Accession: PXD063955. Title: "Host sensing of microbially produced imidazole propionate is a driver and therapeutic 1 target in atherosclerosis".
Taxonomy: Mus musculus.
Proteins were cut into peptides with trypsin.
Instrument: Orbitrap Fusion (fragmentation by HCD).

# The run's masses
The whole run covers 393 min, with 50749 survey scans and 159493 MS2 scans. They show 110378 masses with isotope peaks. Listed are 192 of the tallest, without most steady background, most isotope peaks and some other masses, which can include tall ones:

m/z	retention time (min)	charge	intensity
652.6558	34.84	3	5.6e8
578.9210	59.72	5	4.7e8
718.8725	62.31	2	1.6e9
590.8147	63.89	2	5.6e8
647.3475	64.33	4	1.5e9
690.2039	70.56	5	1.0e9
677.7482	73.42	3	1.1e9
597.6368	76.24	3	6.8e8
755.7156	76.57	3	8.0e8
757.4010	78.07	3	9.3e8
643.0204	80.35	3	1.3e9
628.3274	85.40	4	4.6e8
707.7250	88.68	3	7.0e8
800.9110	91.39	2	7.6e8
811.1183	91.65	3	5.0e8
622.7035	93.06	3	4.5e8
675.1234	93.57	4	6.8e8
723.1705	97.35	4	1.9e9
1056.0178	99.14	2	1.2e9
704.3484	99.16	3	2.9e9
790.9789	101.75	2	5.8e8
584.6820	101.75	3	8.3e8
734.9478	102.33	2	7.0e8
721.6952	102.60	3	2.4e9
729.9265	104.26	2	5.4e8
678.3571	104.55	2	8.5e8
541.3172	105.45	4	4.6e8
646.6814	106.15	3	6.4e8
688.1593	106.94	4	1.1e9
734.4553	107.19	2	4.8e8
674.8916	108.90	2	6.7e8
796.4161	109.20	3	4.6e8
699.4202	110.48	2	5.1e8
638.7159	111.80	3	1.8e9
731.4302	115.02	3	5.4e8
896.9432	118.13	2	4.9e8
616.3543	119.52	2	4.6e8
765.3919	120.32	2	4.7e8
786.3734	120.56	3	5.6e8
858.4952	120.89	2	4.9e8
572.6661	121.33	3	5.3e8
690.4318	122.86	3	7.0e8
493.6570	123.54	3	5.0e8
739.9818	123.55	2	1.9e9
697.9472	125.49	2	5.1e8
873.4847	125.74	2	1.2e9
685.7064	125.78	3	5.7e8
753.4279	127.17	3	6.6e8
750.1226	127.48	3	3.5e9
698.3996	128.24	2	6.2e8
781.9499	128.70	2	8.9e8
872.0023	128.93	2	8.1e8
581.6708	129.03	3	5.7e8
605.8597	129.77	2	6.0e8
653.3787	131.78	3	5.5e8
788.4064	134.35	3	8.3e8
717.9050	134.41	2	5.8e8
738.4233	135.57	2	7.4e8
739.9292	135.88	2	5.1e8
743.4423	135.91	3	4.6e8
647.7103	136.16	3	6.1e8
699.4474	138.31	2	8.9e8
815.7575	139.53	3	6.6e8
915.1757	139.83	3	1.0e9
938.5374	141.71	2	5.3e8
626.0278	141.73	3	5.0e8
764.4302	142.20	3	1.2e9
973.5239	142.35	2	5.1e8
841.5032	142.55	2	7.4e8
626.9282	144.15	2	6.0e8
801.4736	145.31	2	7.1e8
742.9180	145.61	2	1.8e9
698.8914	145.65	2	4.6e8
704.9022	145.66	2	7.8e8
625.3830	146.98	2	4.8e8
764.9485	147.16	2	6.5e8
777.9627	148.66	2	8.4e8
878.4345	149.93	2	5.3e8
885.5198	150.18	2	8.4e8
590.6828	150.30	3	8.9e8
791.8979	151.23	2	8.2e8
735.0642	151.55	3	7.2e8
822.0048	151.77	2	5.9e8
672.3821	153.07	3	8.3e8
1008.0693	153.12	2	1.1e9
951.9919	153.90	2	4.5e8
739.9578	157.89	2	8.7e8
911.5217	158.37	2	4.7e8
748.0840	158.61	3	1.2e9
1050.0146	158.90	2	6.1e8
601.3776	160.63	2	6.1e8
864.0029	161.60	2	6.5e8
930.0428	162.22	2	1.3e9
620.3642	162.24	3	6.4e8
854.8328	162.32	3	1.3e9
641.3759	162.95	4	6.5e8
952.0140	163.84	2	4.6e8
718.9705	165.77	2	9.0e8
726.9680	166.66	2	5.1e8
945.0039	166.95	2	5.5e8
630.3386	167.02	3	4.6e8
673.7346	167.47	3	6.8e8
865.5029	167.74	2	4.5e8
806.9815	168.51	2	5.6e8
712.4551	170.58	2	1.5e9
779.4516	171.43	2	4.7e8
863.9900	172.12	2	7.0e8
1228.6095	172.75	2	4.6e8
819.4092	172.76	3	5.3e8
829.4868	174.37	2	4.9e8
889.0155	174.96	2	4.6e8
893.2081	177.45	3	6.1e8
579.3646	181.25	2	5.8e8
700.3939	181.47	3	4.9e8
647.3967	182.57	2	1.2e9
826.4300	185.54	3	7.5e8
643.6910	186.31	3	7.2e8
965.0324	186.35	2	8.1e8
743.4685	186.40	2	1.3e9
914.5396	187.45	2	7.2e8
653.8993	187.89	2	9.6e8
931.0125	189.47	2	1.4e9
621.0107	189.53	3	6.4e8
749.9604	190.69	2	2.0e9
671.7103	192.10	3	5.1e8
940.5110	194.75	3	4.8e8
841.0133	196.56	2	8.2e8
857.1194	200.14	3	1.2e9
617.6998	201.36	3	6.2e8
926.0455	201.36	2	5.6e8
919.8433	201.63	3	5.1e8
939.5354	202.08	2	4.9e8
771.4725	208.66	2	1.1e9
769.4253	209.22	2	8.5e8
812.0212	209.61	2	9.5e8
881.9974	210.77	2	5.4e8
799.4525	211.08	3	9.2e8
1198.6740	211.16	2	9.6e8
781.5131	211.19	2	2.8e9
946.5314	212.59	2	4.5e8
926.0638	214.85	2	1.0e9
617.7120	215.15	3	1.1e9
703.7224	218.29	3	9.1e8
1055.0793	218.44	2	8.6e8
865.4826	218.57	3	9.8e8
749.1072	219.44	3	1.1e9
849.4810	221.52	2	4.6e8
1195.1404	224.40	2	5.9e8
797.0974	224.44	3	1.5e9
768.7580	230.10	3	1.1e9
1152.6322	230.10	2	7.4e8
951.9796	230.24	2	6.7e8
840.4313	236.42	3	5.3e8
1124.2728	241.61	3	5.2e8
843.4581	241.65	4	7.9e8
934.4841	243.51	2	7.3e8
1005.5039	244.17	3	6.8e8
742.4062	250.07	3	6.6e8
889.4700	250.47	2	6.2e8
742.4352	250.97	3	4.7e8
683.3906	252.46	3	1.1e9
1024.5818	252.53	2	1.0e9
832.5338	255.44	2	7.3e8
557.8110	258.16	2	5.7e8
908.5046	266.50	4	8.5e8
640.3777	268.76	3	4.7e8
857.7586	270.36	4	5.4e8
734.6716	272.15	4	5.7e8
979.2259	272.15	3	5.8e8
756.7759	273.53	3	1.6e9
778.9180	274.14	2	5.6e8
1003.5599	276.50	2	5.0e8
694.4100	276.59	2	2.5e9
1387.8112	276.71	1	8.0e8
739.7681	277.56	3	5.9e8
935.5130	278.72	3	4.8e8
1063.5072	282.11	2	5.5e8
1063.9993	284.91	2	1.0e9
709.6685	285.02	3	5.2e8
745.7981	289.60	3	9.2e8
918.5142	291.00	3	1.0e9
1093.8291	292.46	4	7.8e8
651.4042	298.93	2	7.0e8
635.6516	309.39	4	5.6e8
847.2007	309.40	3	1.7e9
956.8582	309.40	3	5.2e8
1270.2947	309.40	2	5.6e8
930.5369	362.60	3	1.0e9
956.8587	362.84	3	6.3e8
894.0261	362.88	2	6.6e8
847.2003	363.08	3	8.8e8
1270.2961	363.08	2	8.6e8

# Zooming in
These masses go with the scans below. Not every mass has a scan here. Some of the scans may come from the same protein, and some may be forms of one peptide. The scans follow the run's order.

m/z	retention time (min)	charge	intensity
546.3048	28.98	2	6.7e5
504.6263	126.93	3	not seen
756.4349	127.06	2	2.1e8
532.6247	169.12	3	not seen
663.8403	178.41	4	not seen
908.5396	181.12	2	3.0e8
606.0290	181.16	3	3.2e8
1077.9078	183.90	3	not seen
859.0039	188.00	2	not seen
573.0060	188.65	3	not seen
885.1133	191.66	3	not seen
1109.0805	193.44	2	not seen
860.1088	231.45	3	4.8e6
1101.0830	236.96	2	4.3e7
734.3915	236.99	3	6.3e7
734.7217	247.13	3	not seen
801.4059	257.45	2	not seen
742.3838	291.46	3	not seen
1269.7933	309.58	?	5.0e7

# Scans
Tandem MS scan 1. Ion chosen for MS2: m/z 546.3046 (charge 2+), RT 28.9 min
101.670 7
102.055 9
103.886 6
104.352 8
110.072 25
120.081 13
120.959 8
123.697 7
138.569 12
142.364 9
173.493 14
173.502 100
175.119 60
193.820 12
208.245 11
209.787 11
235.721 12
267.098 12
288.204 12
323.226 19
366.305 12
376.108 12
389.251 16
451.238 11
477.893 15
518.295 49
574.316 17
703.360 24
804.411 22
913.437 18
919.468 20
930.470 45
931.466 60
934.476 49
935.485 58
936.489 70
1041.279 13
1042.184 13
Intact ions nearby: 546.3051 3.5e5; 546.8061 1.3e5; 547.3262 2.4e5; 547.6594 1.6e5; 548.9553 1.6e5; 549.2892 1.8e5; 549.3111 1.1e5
Identified fragments: 102.055 E immonium, 175.119 y1, 288.204 y2, 389.251 y3, 518.295 y4, 574.316 b3, 703.360 b4, 804.411 b5
Best match: [TMTpro]-GPDETLR
Confidence: 0.95
Protein: Bifunctional phosphoribosylaminoimidazole carboxylase/phosphoribosylaminoimidazole succinocarboxamide synthetase (Paics, Q9DCL9)

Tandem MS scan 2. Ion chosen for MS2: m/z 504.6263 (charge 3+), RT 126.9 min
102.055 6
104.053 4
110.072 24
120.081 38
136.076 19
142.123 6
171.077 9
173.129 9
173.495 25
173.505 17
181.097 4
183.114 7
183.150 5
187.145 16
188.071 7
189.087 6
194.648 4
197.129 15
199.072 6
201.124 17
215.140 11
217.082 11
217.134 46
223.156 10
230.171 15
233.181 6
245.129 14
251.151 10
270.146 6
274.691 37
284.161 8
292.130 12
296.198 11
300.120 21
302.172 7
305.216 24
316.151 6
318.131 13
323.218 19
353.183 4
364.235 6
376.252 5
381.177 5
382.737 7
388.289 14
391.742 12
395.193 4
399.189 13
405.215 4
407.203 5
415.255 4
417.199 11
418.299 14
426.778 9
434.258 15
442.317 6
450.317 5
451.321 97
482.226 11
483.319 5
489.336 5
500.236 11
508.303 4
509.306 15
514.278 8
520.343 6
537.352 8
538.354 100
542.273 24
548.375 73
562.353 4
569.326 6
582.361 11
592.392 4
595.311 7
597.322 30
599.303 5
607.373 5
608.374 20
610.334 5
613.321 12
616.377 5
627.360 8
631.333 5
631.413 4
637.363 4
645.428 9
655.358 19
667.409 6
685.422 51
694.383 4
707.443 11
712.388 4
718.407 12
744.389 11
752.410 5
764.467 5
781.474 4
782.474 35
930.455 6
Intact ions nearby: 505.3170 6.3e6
Identified fragments: 102.055 E immonium, 120.081 F immonium, 187.145 a2, 197.129 b2-18, 215.140 b2, 284.161 int. TVT-18, 296.198 b3-18, 300.120 int. TSE-18, 302.172 int. TVT, 305.216 whole tag, 316.151 int. SEV, 318.131 int. TSE, 382.737 y4-18^2+, 391.742 y4^2+, 415.255 b4, 417.199 int. VTSE, 451.321 y1, 520.343 y2-18, 538.354 y2, 613.321 b6-18, 631.333 b6, 667.409 y3-18, 685.422 y3, 712.388 b7-18, 764.467 y4-18, 782.474 y4
Best match: ITVTSEVPFSK[TMTpro]
Confidence: 0.99
Protein: Large ribosomal subunit protein eL22 (Rpl22, P67984)

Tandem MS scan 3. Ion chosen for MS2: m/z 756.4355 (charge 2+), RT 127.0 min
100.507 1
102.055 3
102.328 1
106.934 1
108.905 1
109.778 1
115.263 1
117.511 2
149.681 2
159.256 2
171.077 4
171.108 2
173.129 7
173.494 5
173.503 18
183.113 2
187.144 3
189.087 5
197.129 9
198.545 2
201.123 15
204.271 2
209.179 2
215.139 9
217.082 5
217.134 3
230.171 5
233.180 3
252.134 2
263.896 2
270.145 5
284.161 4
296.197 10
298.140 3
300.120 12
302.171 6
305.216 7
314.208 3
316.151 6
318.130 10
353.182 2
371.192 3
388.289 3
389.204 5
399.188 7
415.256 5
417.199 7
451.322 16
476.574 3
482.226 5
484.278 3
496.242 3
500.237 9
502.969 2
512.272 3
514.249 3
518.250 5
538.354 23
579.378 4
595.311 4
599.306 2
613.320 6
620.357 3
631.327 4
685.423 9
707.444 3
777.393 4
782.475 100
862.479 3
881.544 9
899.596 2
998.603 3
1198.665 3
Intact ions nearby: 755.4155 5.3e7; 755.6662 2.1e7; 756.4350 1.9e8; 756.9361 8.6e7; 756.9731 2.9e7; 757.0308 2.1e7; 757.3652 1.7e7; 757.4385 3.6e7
Same neutral mass as scan 2, at another charge and at about the same time. Shared peaks include scan 2's b2, b4, b6, y1, y2, y3 and y4.
Identified fragments: 102.055 E immonium, 171.077 int. TS-18, 173.129 int. TV-28, 183.113 int. TV-18, 187.144 a2, 189.087 int. TS, 197.129 b2-18, 201.123 int. TV, 215.139 b2, 217.082 int. SE, 284.161 int. TVT-18, 296.197 b3-18, 298.140 int. SEV-18, 300.120 int. TSE-18, 302.171 int. TVT, 305.216 whole tag, 314.208 b3, 316.151 int. SEV, 318.130 int. TSE, 389.204 int. TVTS, 415.256 b4, 417.199 int. VTSE, 451.322 y1, 484.278 b5-18, 538.354 y2, 613.320 b6-18, 631.327 b6, 685.423 y3, 782.475 y4, 881.544 y5, 1198.665 y8
Best match: ITVTSEVPFSK[TMTpro]
Confidence: 0.99
Protein: Large ribosomal subunit protein eL22 (Rpl22, P67984)

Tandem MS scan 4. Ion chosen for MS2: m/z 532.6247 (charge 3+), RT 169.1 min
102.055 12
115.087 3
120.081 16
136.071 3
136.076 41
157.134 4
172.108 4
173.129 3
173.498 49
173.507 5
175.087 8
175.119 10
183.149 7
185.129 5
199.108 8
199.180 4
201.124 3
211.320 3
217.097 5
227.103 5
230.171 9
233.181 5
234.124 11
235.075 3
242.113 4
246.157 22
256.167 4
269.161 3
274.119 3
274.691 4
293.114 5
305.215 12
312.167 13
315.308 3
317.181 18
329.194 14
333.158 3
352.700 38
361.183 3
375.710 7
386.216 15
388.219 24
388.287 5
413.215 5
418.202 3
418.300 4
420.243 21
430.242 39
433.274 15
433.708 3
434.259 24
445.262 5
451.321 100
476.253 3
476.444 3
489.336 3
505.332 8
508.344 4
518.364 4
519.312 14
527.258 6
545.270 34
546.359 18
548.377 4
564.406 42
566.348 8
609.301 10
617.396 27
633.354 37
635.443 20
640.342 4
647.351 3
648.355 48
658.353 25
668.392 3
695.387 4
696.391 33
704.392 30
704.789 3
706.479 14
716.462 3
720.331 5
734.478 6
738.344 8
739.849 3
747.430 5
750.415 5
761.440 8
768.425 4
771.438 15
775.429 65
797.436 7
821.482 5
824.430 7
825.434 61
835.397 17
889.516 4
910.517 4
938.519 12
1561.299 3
Identified fragments: 102.055 E immonium, 136.076 Y immonium, 175.119 y1, 305.215 whole tag, 312.167 y3-17, 329.194 y3, 413.215 y4-17, 430.242 y4, 434.259 b1, 505.332 a2, 527.258 y5-18, 545.270 y5, 640.342 y6-18, 658.353 y6, 668.392 a3, 696.391 b3, 771.438 y7, 797.436 a4, 825.434 b4, 910.517 a5, 938.519 b5
Best match: [TMTpro]-EVYELLDTPGR
Confidence: 0.99
Protein: Bifunctional phosphoribosylaminoimidazole carboxylase/phosphoribosylaminoimidazole succinocarboxamide synthetase (Paics, Q9DCL9)
Probable co-eluting peptide: [TMTpro]-DVNAAIAAIK[TMTpro], 3+, precursor 532.00. Ions: 451.321 y1, 519.312 b2, 564.406 y2, 633.354 b3, 635.443 y3, 704.392 b4, 706.479 y4, 775.429 b5

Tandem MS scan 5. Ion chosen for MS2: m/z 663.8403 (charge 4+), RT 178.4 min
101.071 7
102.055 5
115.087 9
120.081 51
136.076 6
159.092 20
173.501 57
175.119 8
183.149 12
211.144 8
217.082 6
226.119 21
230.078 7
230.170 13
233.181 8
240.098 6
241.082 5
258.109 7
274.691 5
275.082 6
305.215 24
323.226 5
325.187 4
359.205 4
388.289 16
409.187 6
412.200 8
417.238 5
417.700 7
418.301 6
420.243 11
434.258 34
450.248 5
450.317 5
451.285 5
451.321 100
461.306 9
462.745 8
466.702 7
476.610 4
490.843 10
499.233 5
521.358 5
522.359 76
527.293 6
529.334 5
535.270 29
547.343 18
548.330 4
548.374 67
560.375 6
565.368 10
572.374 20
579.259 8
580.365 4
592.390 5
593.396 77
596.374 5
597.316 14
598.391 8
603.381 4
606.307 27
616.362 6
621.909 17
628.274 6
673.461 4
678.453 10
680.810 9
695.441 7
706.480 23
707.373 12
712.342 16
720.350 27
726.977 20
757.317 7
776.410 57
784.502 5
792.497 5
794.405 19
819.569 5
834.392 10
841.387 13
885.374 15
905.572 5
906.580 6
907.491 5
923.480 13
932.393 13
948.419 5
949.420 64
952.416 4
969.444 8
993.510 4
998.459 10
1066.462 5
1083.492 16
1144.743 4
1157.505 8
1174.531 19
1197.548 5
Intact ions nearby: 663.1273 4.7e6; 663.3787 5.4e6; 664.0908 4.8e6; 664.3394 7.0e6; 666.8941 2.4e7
Identified fragments: 101.071 Q immonium, 102.055 E immonium, 159.092 W immonium, 305.215 whole tag, 412.200 int. PQW, 420.243 b1, 451.321 y1, 499.233 int. PQWS, 522.359 y2, 535.270 b2, 593.396 y3, 606.307 b3, 628.274 int. PQWSE, 706.480 y4, 720.350 b4, 757.317 int. PQWSEE, 819.569 y5, 834.392 b5, 932.393 b6-17, 949.420 b6, 1157.505 b8-17, 1174.531 b8
Best match: [TMTpro]-DDANNDPQWSEEQLIAAK[TMTpro]
Confidence: 0.99
Protein: Bifunctional phosphoribosylaminoimidazole carboxylase/phosphoribosylaminoimidazole succinocarboxamide synthetase (Paics, Q9DCL9)

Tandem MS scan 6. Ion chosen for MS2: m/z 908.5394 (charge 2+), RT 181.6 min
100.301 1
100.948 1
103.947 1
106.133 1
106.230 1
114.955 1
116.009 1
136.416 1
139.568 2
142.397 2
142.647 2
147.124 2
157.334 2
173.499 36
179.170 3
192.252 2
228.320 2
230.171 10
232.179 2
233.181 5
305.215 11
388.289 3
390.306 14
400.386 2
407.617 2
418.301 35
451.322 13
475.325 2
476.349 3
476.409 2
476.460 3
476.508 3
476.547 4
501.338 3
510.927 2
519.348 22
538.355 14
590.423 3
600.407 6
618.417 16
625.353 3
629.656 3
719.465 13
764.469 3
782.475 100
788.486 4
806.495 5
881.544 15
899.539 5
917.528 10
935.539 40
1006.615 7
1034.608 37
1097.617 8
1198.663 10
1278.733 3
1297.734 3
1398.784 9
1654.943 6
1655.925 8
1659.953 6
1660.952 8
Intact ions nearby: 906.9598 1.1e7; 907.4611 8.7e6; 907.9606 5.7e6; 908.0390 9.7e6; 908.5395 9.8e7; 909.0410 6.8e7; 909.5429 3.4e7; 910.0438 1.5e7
Against scan 2, the neutral mass is about 304.21 Da heavier. Recurring here: that scan's y1, y2 and y4. Moved by the same mass: scan 2's b2 to 519.348, b4 to 719.465, b6 to 935.539.
Identified fragments: 305.215 whole tag, 390.306 a1, 418.301 b1, 451.322 y1, 501.338 b2-18, 519.348 b2, 538.355 y2, 590.423 a3, 600.407 b3-18, 618.417 b3, 719.465 b4, 764.469 y4-18, 782.475 y4, 788.486 b5-18, 806.495 b5, 881.544 y5, 899.539 parent-18^2+, 917.528 b6-18, 935.539 b6, 1006.615 a7, 1034.608 b7, 1097.617 y7, 1198.663 y8, 1278.733 b9, 1297.734 y9, 1398.784 y10
Best match: [TMTpro]-ITVTSEVPFSK[TMTpro]
Confidence: 0.99
Protein: Large ribosomal subunit protein eL22 (Rpl22, P67984)

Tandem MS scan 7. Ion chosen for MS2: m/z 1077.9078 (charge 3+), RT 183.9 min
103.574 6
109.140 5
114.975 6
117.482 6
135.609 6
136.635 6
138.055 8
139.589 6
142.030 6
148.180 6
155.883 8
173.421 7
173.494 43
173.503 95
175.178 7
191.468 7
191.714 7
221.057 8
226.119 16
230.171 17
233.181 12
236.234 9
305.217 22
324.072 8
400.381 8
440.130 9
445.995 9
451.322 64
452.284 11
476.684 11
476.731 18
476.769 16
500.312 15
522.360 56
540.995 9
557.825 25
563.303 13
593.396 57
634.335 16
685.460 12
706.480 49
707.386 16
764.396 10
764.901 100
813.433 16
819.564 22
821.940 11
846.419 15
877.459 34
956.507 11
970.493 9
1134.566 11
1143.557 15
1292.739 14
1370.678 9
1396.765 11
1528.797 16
Relative to scan 5, this peptide measures about 579.37 Da heavier. Shared peaks include that scan's y1, y2, y3, y4 and y5. Shifted by that mass: scan 5's b6 to 1528.797 (b8 here).
Identified fragments: 226.119 int. PQ, 305.217 whole tag, 451.322 y1, 452.284 b1, 500.312 b3^2+, 522.360 y2, 557.825 b4^2+, 593.396 y3, 706.480 y4, 707.386 b7^2+, 764.901 b8^2+, 813.433 b9^2+, 819.564 y5, 877.459 b10^2+, 970.493 b11^2+, 1292.739 y9, 1528.797 b8
Best match: [TMTpro]-FK[TMTpro]DDANNDPQWSEEQLIAAK[TMTpro]
Confidence: 0.99
Protein: Bifunctional phosphoribosylaminoimidazole carboxylase/phosphoribosylaminoimidazole succinocarboxamide synthetase (Paics, Q9DCL9)

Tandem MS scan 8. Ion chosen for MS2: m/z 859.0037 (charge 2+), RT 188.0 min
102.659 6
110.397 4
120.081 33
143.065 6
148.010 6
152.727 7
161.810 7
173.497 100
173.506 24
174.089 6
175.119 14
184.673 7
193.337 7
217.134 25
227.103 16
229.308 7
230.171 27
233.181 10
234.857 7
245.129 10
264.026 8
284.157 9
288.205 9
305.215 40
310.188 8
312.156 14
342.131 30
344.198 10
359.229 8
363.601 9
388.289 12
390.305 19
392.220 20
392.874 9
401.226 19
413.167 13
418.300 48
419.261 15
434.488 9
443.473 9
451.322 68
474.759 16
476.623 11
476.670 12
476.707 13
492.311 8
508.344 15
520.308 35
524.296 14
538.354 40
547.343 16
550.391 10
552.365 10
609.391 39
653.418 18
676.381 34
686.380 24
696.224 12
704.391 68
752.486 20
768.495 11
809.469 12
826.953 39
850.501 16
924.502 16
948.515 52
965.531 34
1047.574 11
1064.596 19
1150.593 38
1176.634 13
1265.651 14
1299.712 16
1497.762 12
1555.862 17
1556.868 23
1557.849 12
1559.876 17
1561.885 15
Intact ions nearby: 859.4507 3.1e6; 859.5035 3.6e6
Identified fragments: 120.081 F immonium, 305.215 whole tag, 390.305 a1, 418.300 b1, 451.322 y1, 547.343 b2, 552.365 y2, 653.418 y3, 752.486 y4, 850.501 b5, 965.531 b6, 1064.596 b7, 1299.712 y9
Best match: [TMTpro]-IEFGVDVTTK[TMTpro]
Confidence: 0.99
Protein: Bifunctional phosphoribosylaminoimidazole carboxylase/phosphoribosylaminoimidazole succinocarboxamide synthetase (Paics, Q9DCL9)
Probable co-eluting peptide: [TMTpro]-NTPSPFVETFPEDAEASK[TMTpro], 3+, precursor 858.78. Ions: 520.308 b2, 538.354 y2, 609.391 y3, 704.391 b4, 809.469 y5, 924.502 y6, 948.515 b6, 1150.593 y8

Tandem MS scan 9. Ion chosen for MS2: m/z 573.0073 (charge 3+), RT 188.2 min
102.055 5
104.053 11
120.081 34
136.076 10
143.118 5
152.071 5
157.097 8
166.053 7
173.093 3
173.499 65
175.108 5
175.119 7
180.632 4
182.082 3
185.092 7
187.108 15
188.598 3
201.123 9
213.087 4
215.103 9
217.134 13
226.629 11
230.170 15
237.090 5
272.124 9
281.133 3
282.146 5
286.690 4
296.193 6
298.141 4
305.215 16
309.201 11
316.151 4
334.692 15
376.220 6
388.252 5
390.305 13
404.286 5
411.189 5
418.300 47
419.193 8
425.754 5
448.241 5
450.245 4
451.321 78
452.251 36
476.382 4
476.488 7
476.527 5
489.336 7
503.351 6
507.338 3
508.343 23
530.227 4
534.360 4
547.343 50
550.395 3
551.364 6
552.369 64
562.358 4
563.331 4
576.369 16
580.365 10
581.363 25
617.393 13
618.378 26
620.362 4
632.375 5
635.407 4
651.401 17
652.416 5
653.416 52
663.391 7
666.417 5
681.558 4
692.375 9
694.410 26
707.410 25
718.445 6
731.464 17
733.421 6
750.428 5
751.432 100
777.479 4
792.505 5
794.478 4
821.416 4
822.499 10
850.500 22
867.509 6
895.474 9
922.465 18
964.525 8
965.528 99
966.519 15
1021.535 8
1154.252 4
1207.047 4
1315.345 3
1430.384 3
Same neutral mass as scan 8, in a different charge state and at about the same time. The peaks in common include scan 8's b1, b2, b5, b6, y1, y2 and y3.
Identified fragments: 102.055 E immonium, 120.081 F immonium, 157.097 int. GV, 187.108 int. VD-28, 201.123 int. VT, 215.103 int. VD, 272.124 int. GVD, 298.141 int. DVT-18, 305.215 whole tag, 316.151 int. DVT, 390.305 a1, 418.300 b1, 419.193 int. FGVD, 451.321 y1, 534.360 y2-18, 547.343 b2, 552.369 y2, 635.407 y3-18, 653.416 y3, 666.417 a3, 694.410 b3, 733.421 b4-18, 751.432 b4, 850.500 b5, 867.509 y5, 965.528 b6
Best match: [TMTpro]-IEFGVDVTTK[TMTpro]
Confidence: 0.99
Protein: Bifunctional phosphoribosylaminoimidazole carboxylase/phosphoribosylaminoimidazole succinocarboxamide synthetase (Paics, Q9DCL9)

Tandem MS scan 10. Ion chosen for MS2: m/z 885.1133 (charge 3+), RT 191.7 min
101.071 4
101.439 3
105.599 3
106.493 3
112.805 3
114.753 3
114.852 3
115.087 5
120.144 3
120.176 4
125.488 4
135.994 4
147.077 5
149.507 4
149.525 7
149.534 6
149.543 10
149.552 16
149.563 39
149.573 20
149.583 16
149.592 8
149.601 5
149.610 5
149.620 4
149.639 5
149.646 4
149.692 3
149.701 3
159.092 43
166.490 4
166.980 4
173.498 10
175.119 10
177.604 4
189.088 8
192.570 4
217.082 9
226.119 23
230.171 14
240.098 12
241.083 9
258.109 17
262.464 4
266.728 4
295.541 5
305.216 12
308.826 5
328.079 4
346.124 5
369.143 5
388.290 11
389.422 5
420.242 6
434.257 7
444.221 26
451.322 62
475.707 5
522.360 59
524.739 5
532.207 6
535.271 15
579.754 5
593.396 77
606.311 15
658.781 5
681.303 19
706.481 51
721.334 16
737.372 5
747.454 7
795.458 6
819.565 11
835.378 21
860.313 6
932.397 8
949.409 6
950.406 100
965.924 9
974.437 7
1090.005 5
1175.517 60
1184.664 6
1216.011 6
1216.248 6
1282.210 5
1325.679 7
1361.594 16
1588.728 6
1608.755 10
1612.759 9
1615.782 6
Relative to scan 5, this peptide measures about 0.99 Da heavier. Recurring here: that scan's b1, b2, b3, y1, y2, y3, y4 and y5. Moved by the same mass: that scan's b4 to 721.334, b5 to 835.378, b6 to 950.406, b8 to 1175.517.
Identified fragments: 101.071 Q immonium, 159.092 W immonium, 189.088 int. SE-28, 217.082 int. SE, 226.119 int. PQ, 240.098 int. EQ-18, 258.109 int. EQ, 305.216 whole tag, 346.124 int. SEE, 420.242 b1, 451.322 y1, 522.360 y2, 532.207 int. WSEE, 535.271 b2, 593.396 y3, 606.311 b3, 706.481 y4, 721.334 b4, 819.565 y5, 835.378 b5, 932.397 b6-18, 950.406 b6, 1175.517 b8, 1361.594 b9
Best match: [TMTpro]-DDAN[Deamidated]NDPQWSEEQLIAAK[TMTpro]
Confidence: 0.98
Protein: Bifunctional phosphoribosylaminoimidazole carboxylase/phosphoribosylaminoimidazole succinocarboxamide synthetase (Paics, Q9DCL9)

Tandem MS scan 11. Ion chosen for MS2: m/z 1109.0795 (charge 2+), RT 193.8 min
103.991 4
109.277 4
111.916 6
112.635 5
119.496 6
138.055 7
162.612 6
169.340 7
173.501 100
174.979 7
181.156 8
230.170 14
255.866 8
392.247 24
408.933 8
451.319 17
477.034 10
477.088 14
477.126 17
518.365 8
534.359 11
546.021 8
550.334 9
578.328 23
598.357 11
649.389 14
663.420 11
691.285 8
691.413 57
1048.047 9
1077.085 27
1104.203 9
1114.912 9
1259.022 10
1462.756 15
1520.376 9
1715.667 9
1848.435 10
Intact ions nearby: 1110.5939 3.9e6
Identified fragments: 392.247 b1, 451.319 y1, 534.359 y2-64, 550.334 a2, 578.328 b2, 598.357 y2, 649.389 y3-64, 663.420 a3, 691.413 b3, 1077.085 parent-64^2+, 1462.756 y10-64
Best match: [TMTpro]-SWLPQDC[Carbamidomethyl]TLVDM[Oxidation]K[TMTpro]
Confidence: 0.90
Protein: Bifunctional phosphoribosylaminoimidazole carboxylase/phosphoribosylaminoimidazole succinocarboxamide synthetase (Paics, Q9DCL9)

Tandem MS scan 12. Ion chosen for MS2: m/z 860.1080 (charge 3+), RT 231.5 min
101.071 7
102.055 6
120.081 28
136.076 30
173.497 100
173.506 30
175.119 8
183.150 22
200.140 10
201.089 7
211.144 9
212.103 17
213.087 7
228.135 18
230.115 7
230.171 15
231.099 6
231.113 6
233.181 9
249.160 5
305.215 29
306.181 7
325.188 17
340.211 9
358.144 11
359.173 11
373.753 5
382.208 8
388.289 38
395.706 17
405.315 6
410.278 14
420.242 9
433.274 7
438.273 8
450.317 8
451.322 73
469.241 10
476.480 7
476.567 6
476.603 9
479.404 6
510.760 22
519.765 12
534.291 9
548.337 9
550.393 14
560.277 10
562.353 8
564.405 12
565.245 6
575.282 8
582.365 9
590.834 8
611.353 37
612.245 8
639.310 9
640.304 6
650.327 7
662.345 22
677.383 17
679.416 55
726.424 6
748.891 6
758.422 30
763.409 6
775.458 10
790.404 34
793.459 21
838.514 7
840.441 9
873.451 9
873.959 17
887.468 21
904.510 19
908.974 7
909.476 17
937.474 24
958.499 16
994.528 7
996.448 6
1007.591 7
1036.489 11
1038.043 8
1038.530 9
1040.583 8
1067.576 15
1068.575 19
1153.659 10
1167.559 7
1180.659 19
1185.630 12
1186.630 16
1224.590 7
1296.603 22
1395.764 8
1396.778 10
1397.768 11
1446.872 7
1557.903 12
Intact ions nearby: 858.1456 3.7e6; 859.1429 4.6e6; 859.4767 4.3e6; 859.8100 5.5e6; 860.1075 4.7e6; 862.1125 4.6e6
Identified fragments: 101.071 Q immonium, 102.055 E immonium, 120.081 F immonium, 305.215 whole tag, 325.188 int. LNP, 340.211 y3^2+, 420.242 b1, 451.322 y1, 534.291 b3, 582.365 y2, 662.345 b4, 679.416 y3, 790.404 b5, 793.459 y4, 909.476 a6, 937.474 b6, 1007.591 y6, 1038.530 b7, 1167.559 b8, 1296.603 b9
Best match: [TMTpro]-DGGQQFTEEFQTLNPMK[TMTpro]
Confidence: 0.99
Protein: Maleylacetoacetate isomerase (Gstz1, Q9WVL0)

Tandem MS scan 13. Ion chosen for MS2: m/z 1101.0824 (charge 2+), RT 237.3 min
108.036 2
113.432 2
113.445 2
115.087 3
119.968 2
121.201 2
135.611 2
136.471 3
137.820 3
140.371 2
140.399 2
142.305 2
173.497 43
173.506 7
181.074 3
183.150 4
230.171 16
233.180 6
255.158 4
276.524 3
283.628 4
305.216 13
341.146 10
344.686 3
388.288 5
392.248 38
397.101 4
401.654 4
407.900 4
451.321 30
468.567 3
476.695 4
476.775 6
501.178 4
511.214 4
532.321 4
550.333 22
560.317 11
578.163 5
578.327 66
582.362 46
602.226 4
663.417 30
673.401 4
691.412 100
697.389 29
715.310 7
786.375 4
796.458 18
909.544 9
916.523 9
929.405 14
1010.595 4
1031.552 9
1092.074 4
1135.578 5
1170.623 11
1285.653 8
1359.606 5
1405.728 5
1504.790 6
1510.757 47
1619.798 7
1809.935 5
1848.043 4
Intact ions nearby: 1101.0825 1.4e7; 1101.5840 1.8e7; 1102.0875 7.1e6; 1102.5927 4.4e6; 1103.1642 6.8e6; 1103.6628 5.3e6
Relative to scan 11, the neutral mass is about 15.99 Da lighter. Shared peaks include that scan's b1, b2, b3 and y1. Shifted by that mass: scan 11's y2 to 582.362.
Identified fragments: 305.216 whole tag, 341.146 int. PQD, 392.248 b1, 451.321 y1, 501.178 int. PQDC[Carbamidomethyl], 550.333 a2, 560.317 b2-18, 578.327 b2, 582.362 y2, 602.226 int. PQDC[Carbamidomethyl]T, 663.417 a3, 673.401 b3-18, 691.412 b3, 697.389 y3, 715.310 int. PQDC[Carbamidomethyl]TL, 796.458 y4, 909.544 y5, 916.523 b5, 1010.595 y6, 1031.552 b6, 1092.074 parent-18^2+, 1170.623 y7, 1285.653 y8, 1405.728 b9, 1504.790 b10, 1510.757 y10, 1619.798 b11, 1809.935 y12
Best match: [TMTpro]-SWLPQDC[Carbamidomethyl]TLVDMK[TMTpro]
Confidence: 0.99
Protein: Bifunctional phosphoribosylaminoimidazole carboxylase/phosphoribosylaminoimidazole succinocarboxamide synthetase (Paics, Q9DCL9)

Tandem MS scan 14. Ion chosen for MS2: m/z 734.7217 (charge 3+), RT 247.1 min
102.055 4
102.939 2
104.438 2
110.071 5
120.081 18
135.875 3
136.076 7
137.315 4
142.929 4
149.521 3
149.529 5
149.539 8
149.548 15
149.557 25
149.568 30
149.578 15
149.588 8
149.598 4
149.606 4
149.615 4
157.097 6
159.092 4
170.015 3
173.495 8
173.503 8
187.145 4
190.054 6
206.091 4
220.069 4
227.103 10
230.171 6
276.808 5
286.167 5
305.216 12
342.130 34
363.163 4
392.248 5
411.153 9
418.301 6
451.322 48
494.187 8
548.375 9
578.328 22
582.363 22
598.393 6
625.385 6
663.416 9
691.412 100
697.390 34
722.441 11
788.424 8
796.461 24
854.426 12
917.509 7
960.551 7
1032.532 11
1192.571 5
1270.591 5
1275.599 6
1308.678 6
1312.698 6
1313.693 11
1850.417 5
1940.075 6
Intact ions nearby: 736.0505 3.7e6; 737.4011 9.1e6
Against scan 13, this peptide measures about 0.99 Da heavier. Shared peaks include that scan's b1, b2, b3, y1, y2, y3 and y4. Shifted by that mass: scan 13's b5 to 917.509, b6 to 1032.532.
Identified fragments: 159.092 W immonium, 227.103 int. PQ[Deamidated], 305.216 whole tag, 342.130 int. PQ[Deamidated]D, 392.248 b1, 451.322 y1, 578.328 b2, 582.363 y2, 663.416 a3, 691.412 b3, 697.390 y3, 796.461 y4, 917.509 b5, 1032.532 b6, 1192.571 b7, 1275.599 b8-18
Best match: [TMTpro]-SWLPQ[Deamidated]DC[Carbamidomethyl]TLVDMK[TMTpro]
Confidence: 0.98
Protein: Bifunctional phosphoribosylaminoimidazole carboxylase/phosphoribosylaminoimidazole succinocarboxamide synthetase (Paics, Q9DCL9)

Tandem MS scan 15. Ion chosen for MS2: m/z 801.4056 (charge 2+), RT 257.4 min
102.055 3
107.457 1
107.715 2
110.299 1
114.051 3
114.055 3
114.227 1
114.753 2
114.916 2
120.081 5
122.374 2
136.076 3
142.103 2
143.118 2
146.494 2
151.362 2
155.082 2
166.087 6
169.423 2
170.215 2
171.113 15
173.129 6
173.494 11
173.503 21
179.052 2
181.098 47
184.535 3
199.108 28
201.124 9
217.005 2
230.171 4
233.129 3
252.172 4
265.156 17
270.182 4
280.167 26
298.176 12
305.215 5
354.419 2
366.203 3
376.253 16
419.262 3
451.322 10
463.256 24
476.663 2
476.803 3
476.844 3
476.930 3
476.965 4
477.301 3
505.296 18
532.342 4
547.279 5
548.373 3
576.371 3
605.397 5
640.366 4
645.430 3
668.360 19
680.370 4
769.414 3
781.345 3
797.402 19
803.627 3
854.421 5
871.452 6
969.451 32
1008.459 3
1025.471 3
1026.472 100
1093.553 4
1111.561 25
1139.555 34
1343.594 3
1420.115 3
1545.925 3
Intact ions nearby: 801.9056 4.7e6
Identified fragments: 102.055 E immonium, 120.081 F immonium, 136.076 Y immonium, 143.118 int. GI-28, 166.087 y1, 171.113 int. GI, 173.129 int. TV-28, 181.098 int. PT-18, 199.108 int. PT, 201.124 int. TV, 265.156 y2, 280.167 int. PTV-18, 298.176 int. PTV, 305.215 whole tag, 366.203 y3, 376.253 b1, 463.256 y4, 477.301 a2, 505.296 b2, 640.366 a3, 668.360 b3, 797.402 b4, 854.421 b5, 969.451 b6, 1008.459 b7-18, 1026.472 b7, 1111.561 a8, 1139.555 b8
Best match: [TMTpro]-AEYEGDGIPTVF
Confidence: 0.99
Protein: Bifunctional phosphoribosylaminoimidazole carboxylase/phosphoribosylaminoimidazole succinocarboxamide synthetase (Paics, Q9DCL9)

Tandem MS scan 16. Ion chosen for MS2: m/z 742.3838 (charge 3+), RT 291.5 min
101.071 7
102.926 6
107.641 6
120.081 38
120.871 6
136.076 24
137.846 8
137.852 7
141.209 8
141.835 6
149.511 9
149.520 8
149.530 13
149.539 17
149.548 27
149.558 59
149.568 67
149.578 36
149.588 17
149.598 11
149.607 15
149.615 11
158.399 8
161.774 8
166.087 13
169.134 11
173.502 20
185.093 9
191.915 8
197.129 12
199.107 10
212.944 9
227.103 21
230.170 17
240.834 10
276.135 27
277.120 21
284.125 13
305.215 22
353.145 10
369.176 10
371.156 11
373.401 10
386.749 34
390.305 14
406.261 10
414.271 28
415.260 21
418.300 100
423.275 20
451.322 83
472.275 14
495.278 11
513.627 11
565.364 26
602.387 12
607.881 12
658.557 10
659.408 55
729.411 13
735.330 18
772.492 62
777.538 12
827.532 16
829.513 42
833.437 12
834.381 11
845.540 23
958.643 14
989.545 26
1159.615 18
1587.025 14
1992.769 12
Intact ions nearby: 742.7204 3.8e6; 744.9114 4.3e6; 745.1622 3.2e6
Identified fragments: 101.071 Q immonium, 120.081 F immonium, 166.087 y1, 276.135 y2-18, 277.120 y2-17, 284.125 int. PEG, 305.215 whole tag, 371.156 int. SPEG, 390.305 a1, 415.260 int. STIL, 418.300 b1, 602.387 b3, 659.408 b4, 735.330 y7, 772.492 b5, 829.513 b6, 989.545 b7, 1159.615 b9-18
Best match: [TMTpro]-LPSGIGC[Carbamidomethyl]STILSPEGSAQF
Confidence: 0.90
Protein: Bifunctional phosphoribosylaminoimidazole carboxylase/phosphoribosylaminoimidazole succinocarboxamide synthetase (Paics, Q9DCL9)

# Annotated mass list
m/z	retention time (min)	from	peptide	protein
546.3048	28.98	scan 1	[TMTpro]-GPDETLR	Paics
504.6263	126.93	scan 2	ITVTSEVPFSK[TMTpro]	Rpl22
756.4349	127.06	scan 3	ITVTSEVPFSK[TMTpro]	Rpl22
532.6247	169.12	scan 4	[TMTpro]-EVYELLDTPGR	Paics
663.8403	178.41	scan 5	[TMTpro]-DDANNDPQWSEEQLIAAK[TMTpro]	Paics
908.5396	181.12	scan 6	[TMTpro]-ITVTSEVPFSK[TMTpro]	Rpl22
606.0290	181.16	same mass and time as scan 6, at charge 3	[TMTpro]-ITVTSEVPFSK[TMTpro]	Rpl22
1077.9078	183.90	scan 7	[TMTpro]-FK[TMTpro]DDANNDPQWSEEQLIAAK[TMTpro]	Paics
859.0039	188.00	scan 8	[TMTpro]-IEFGVDVTTK[TMTpro]	Paics
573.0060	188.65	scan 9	[TMTpro]-IEFGVDVTTK[TMTpro]	Paics
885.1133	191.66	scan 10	[TMTpro]-DDAN[Deamidated]NDPQWSEEQLIAAK[TMTpro]	Paics
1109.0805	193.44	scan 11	[TMTpro]-SWLPQDC[Carbamidomethyl]TLVDM[Oxidation]K[TMTpro]	Paics
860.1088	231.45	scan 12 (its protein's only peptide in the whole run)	[TMTpro]-DGGQQFTEEFQTLNPMK[TMTpro]	Gstz1 (rests on one peptide)
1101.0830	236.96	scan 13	[TMTpro]-SWLPQDC[Carbamidomethyl]TLVDMK[TMTpro]	Paics
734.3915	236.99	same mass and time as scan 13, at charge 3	[TMTpro]-SWLPQDC[Carbamidomethyl]TLVDMK[TMTpro]	Paics
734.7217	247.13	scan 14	[TMTpro]-SWLPQ[Deamidated]DC[Carbamidomethyl]TLVDMK[TMTpro]	Paics
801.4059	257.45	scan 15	[TMTpro]-AEYEGDGIPTVF	Paics
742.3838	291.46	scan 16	[TMTpro]-LPSGIGC[Carbamidomethyl]STILSPEGSAQF	Paics
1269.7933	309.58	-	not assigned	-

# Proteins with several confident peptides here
- Scans 1, 4, 5, 7, 8, 9, 10, 11, 13, 14, 15 and 16: 8 peptides of Bifunctional phosphoribosylaminoimidazole carboxylase/phosphoribosylaminoimidazole succinocarboxamide synthetase (Paics, Q9DCL9). These scans cover residues 20-30, 130-149, 179-201, 305-311, 314-325 and 368-386 of its 425 residues.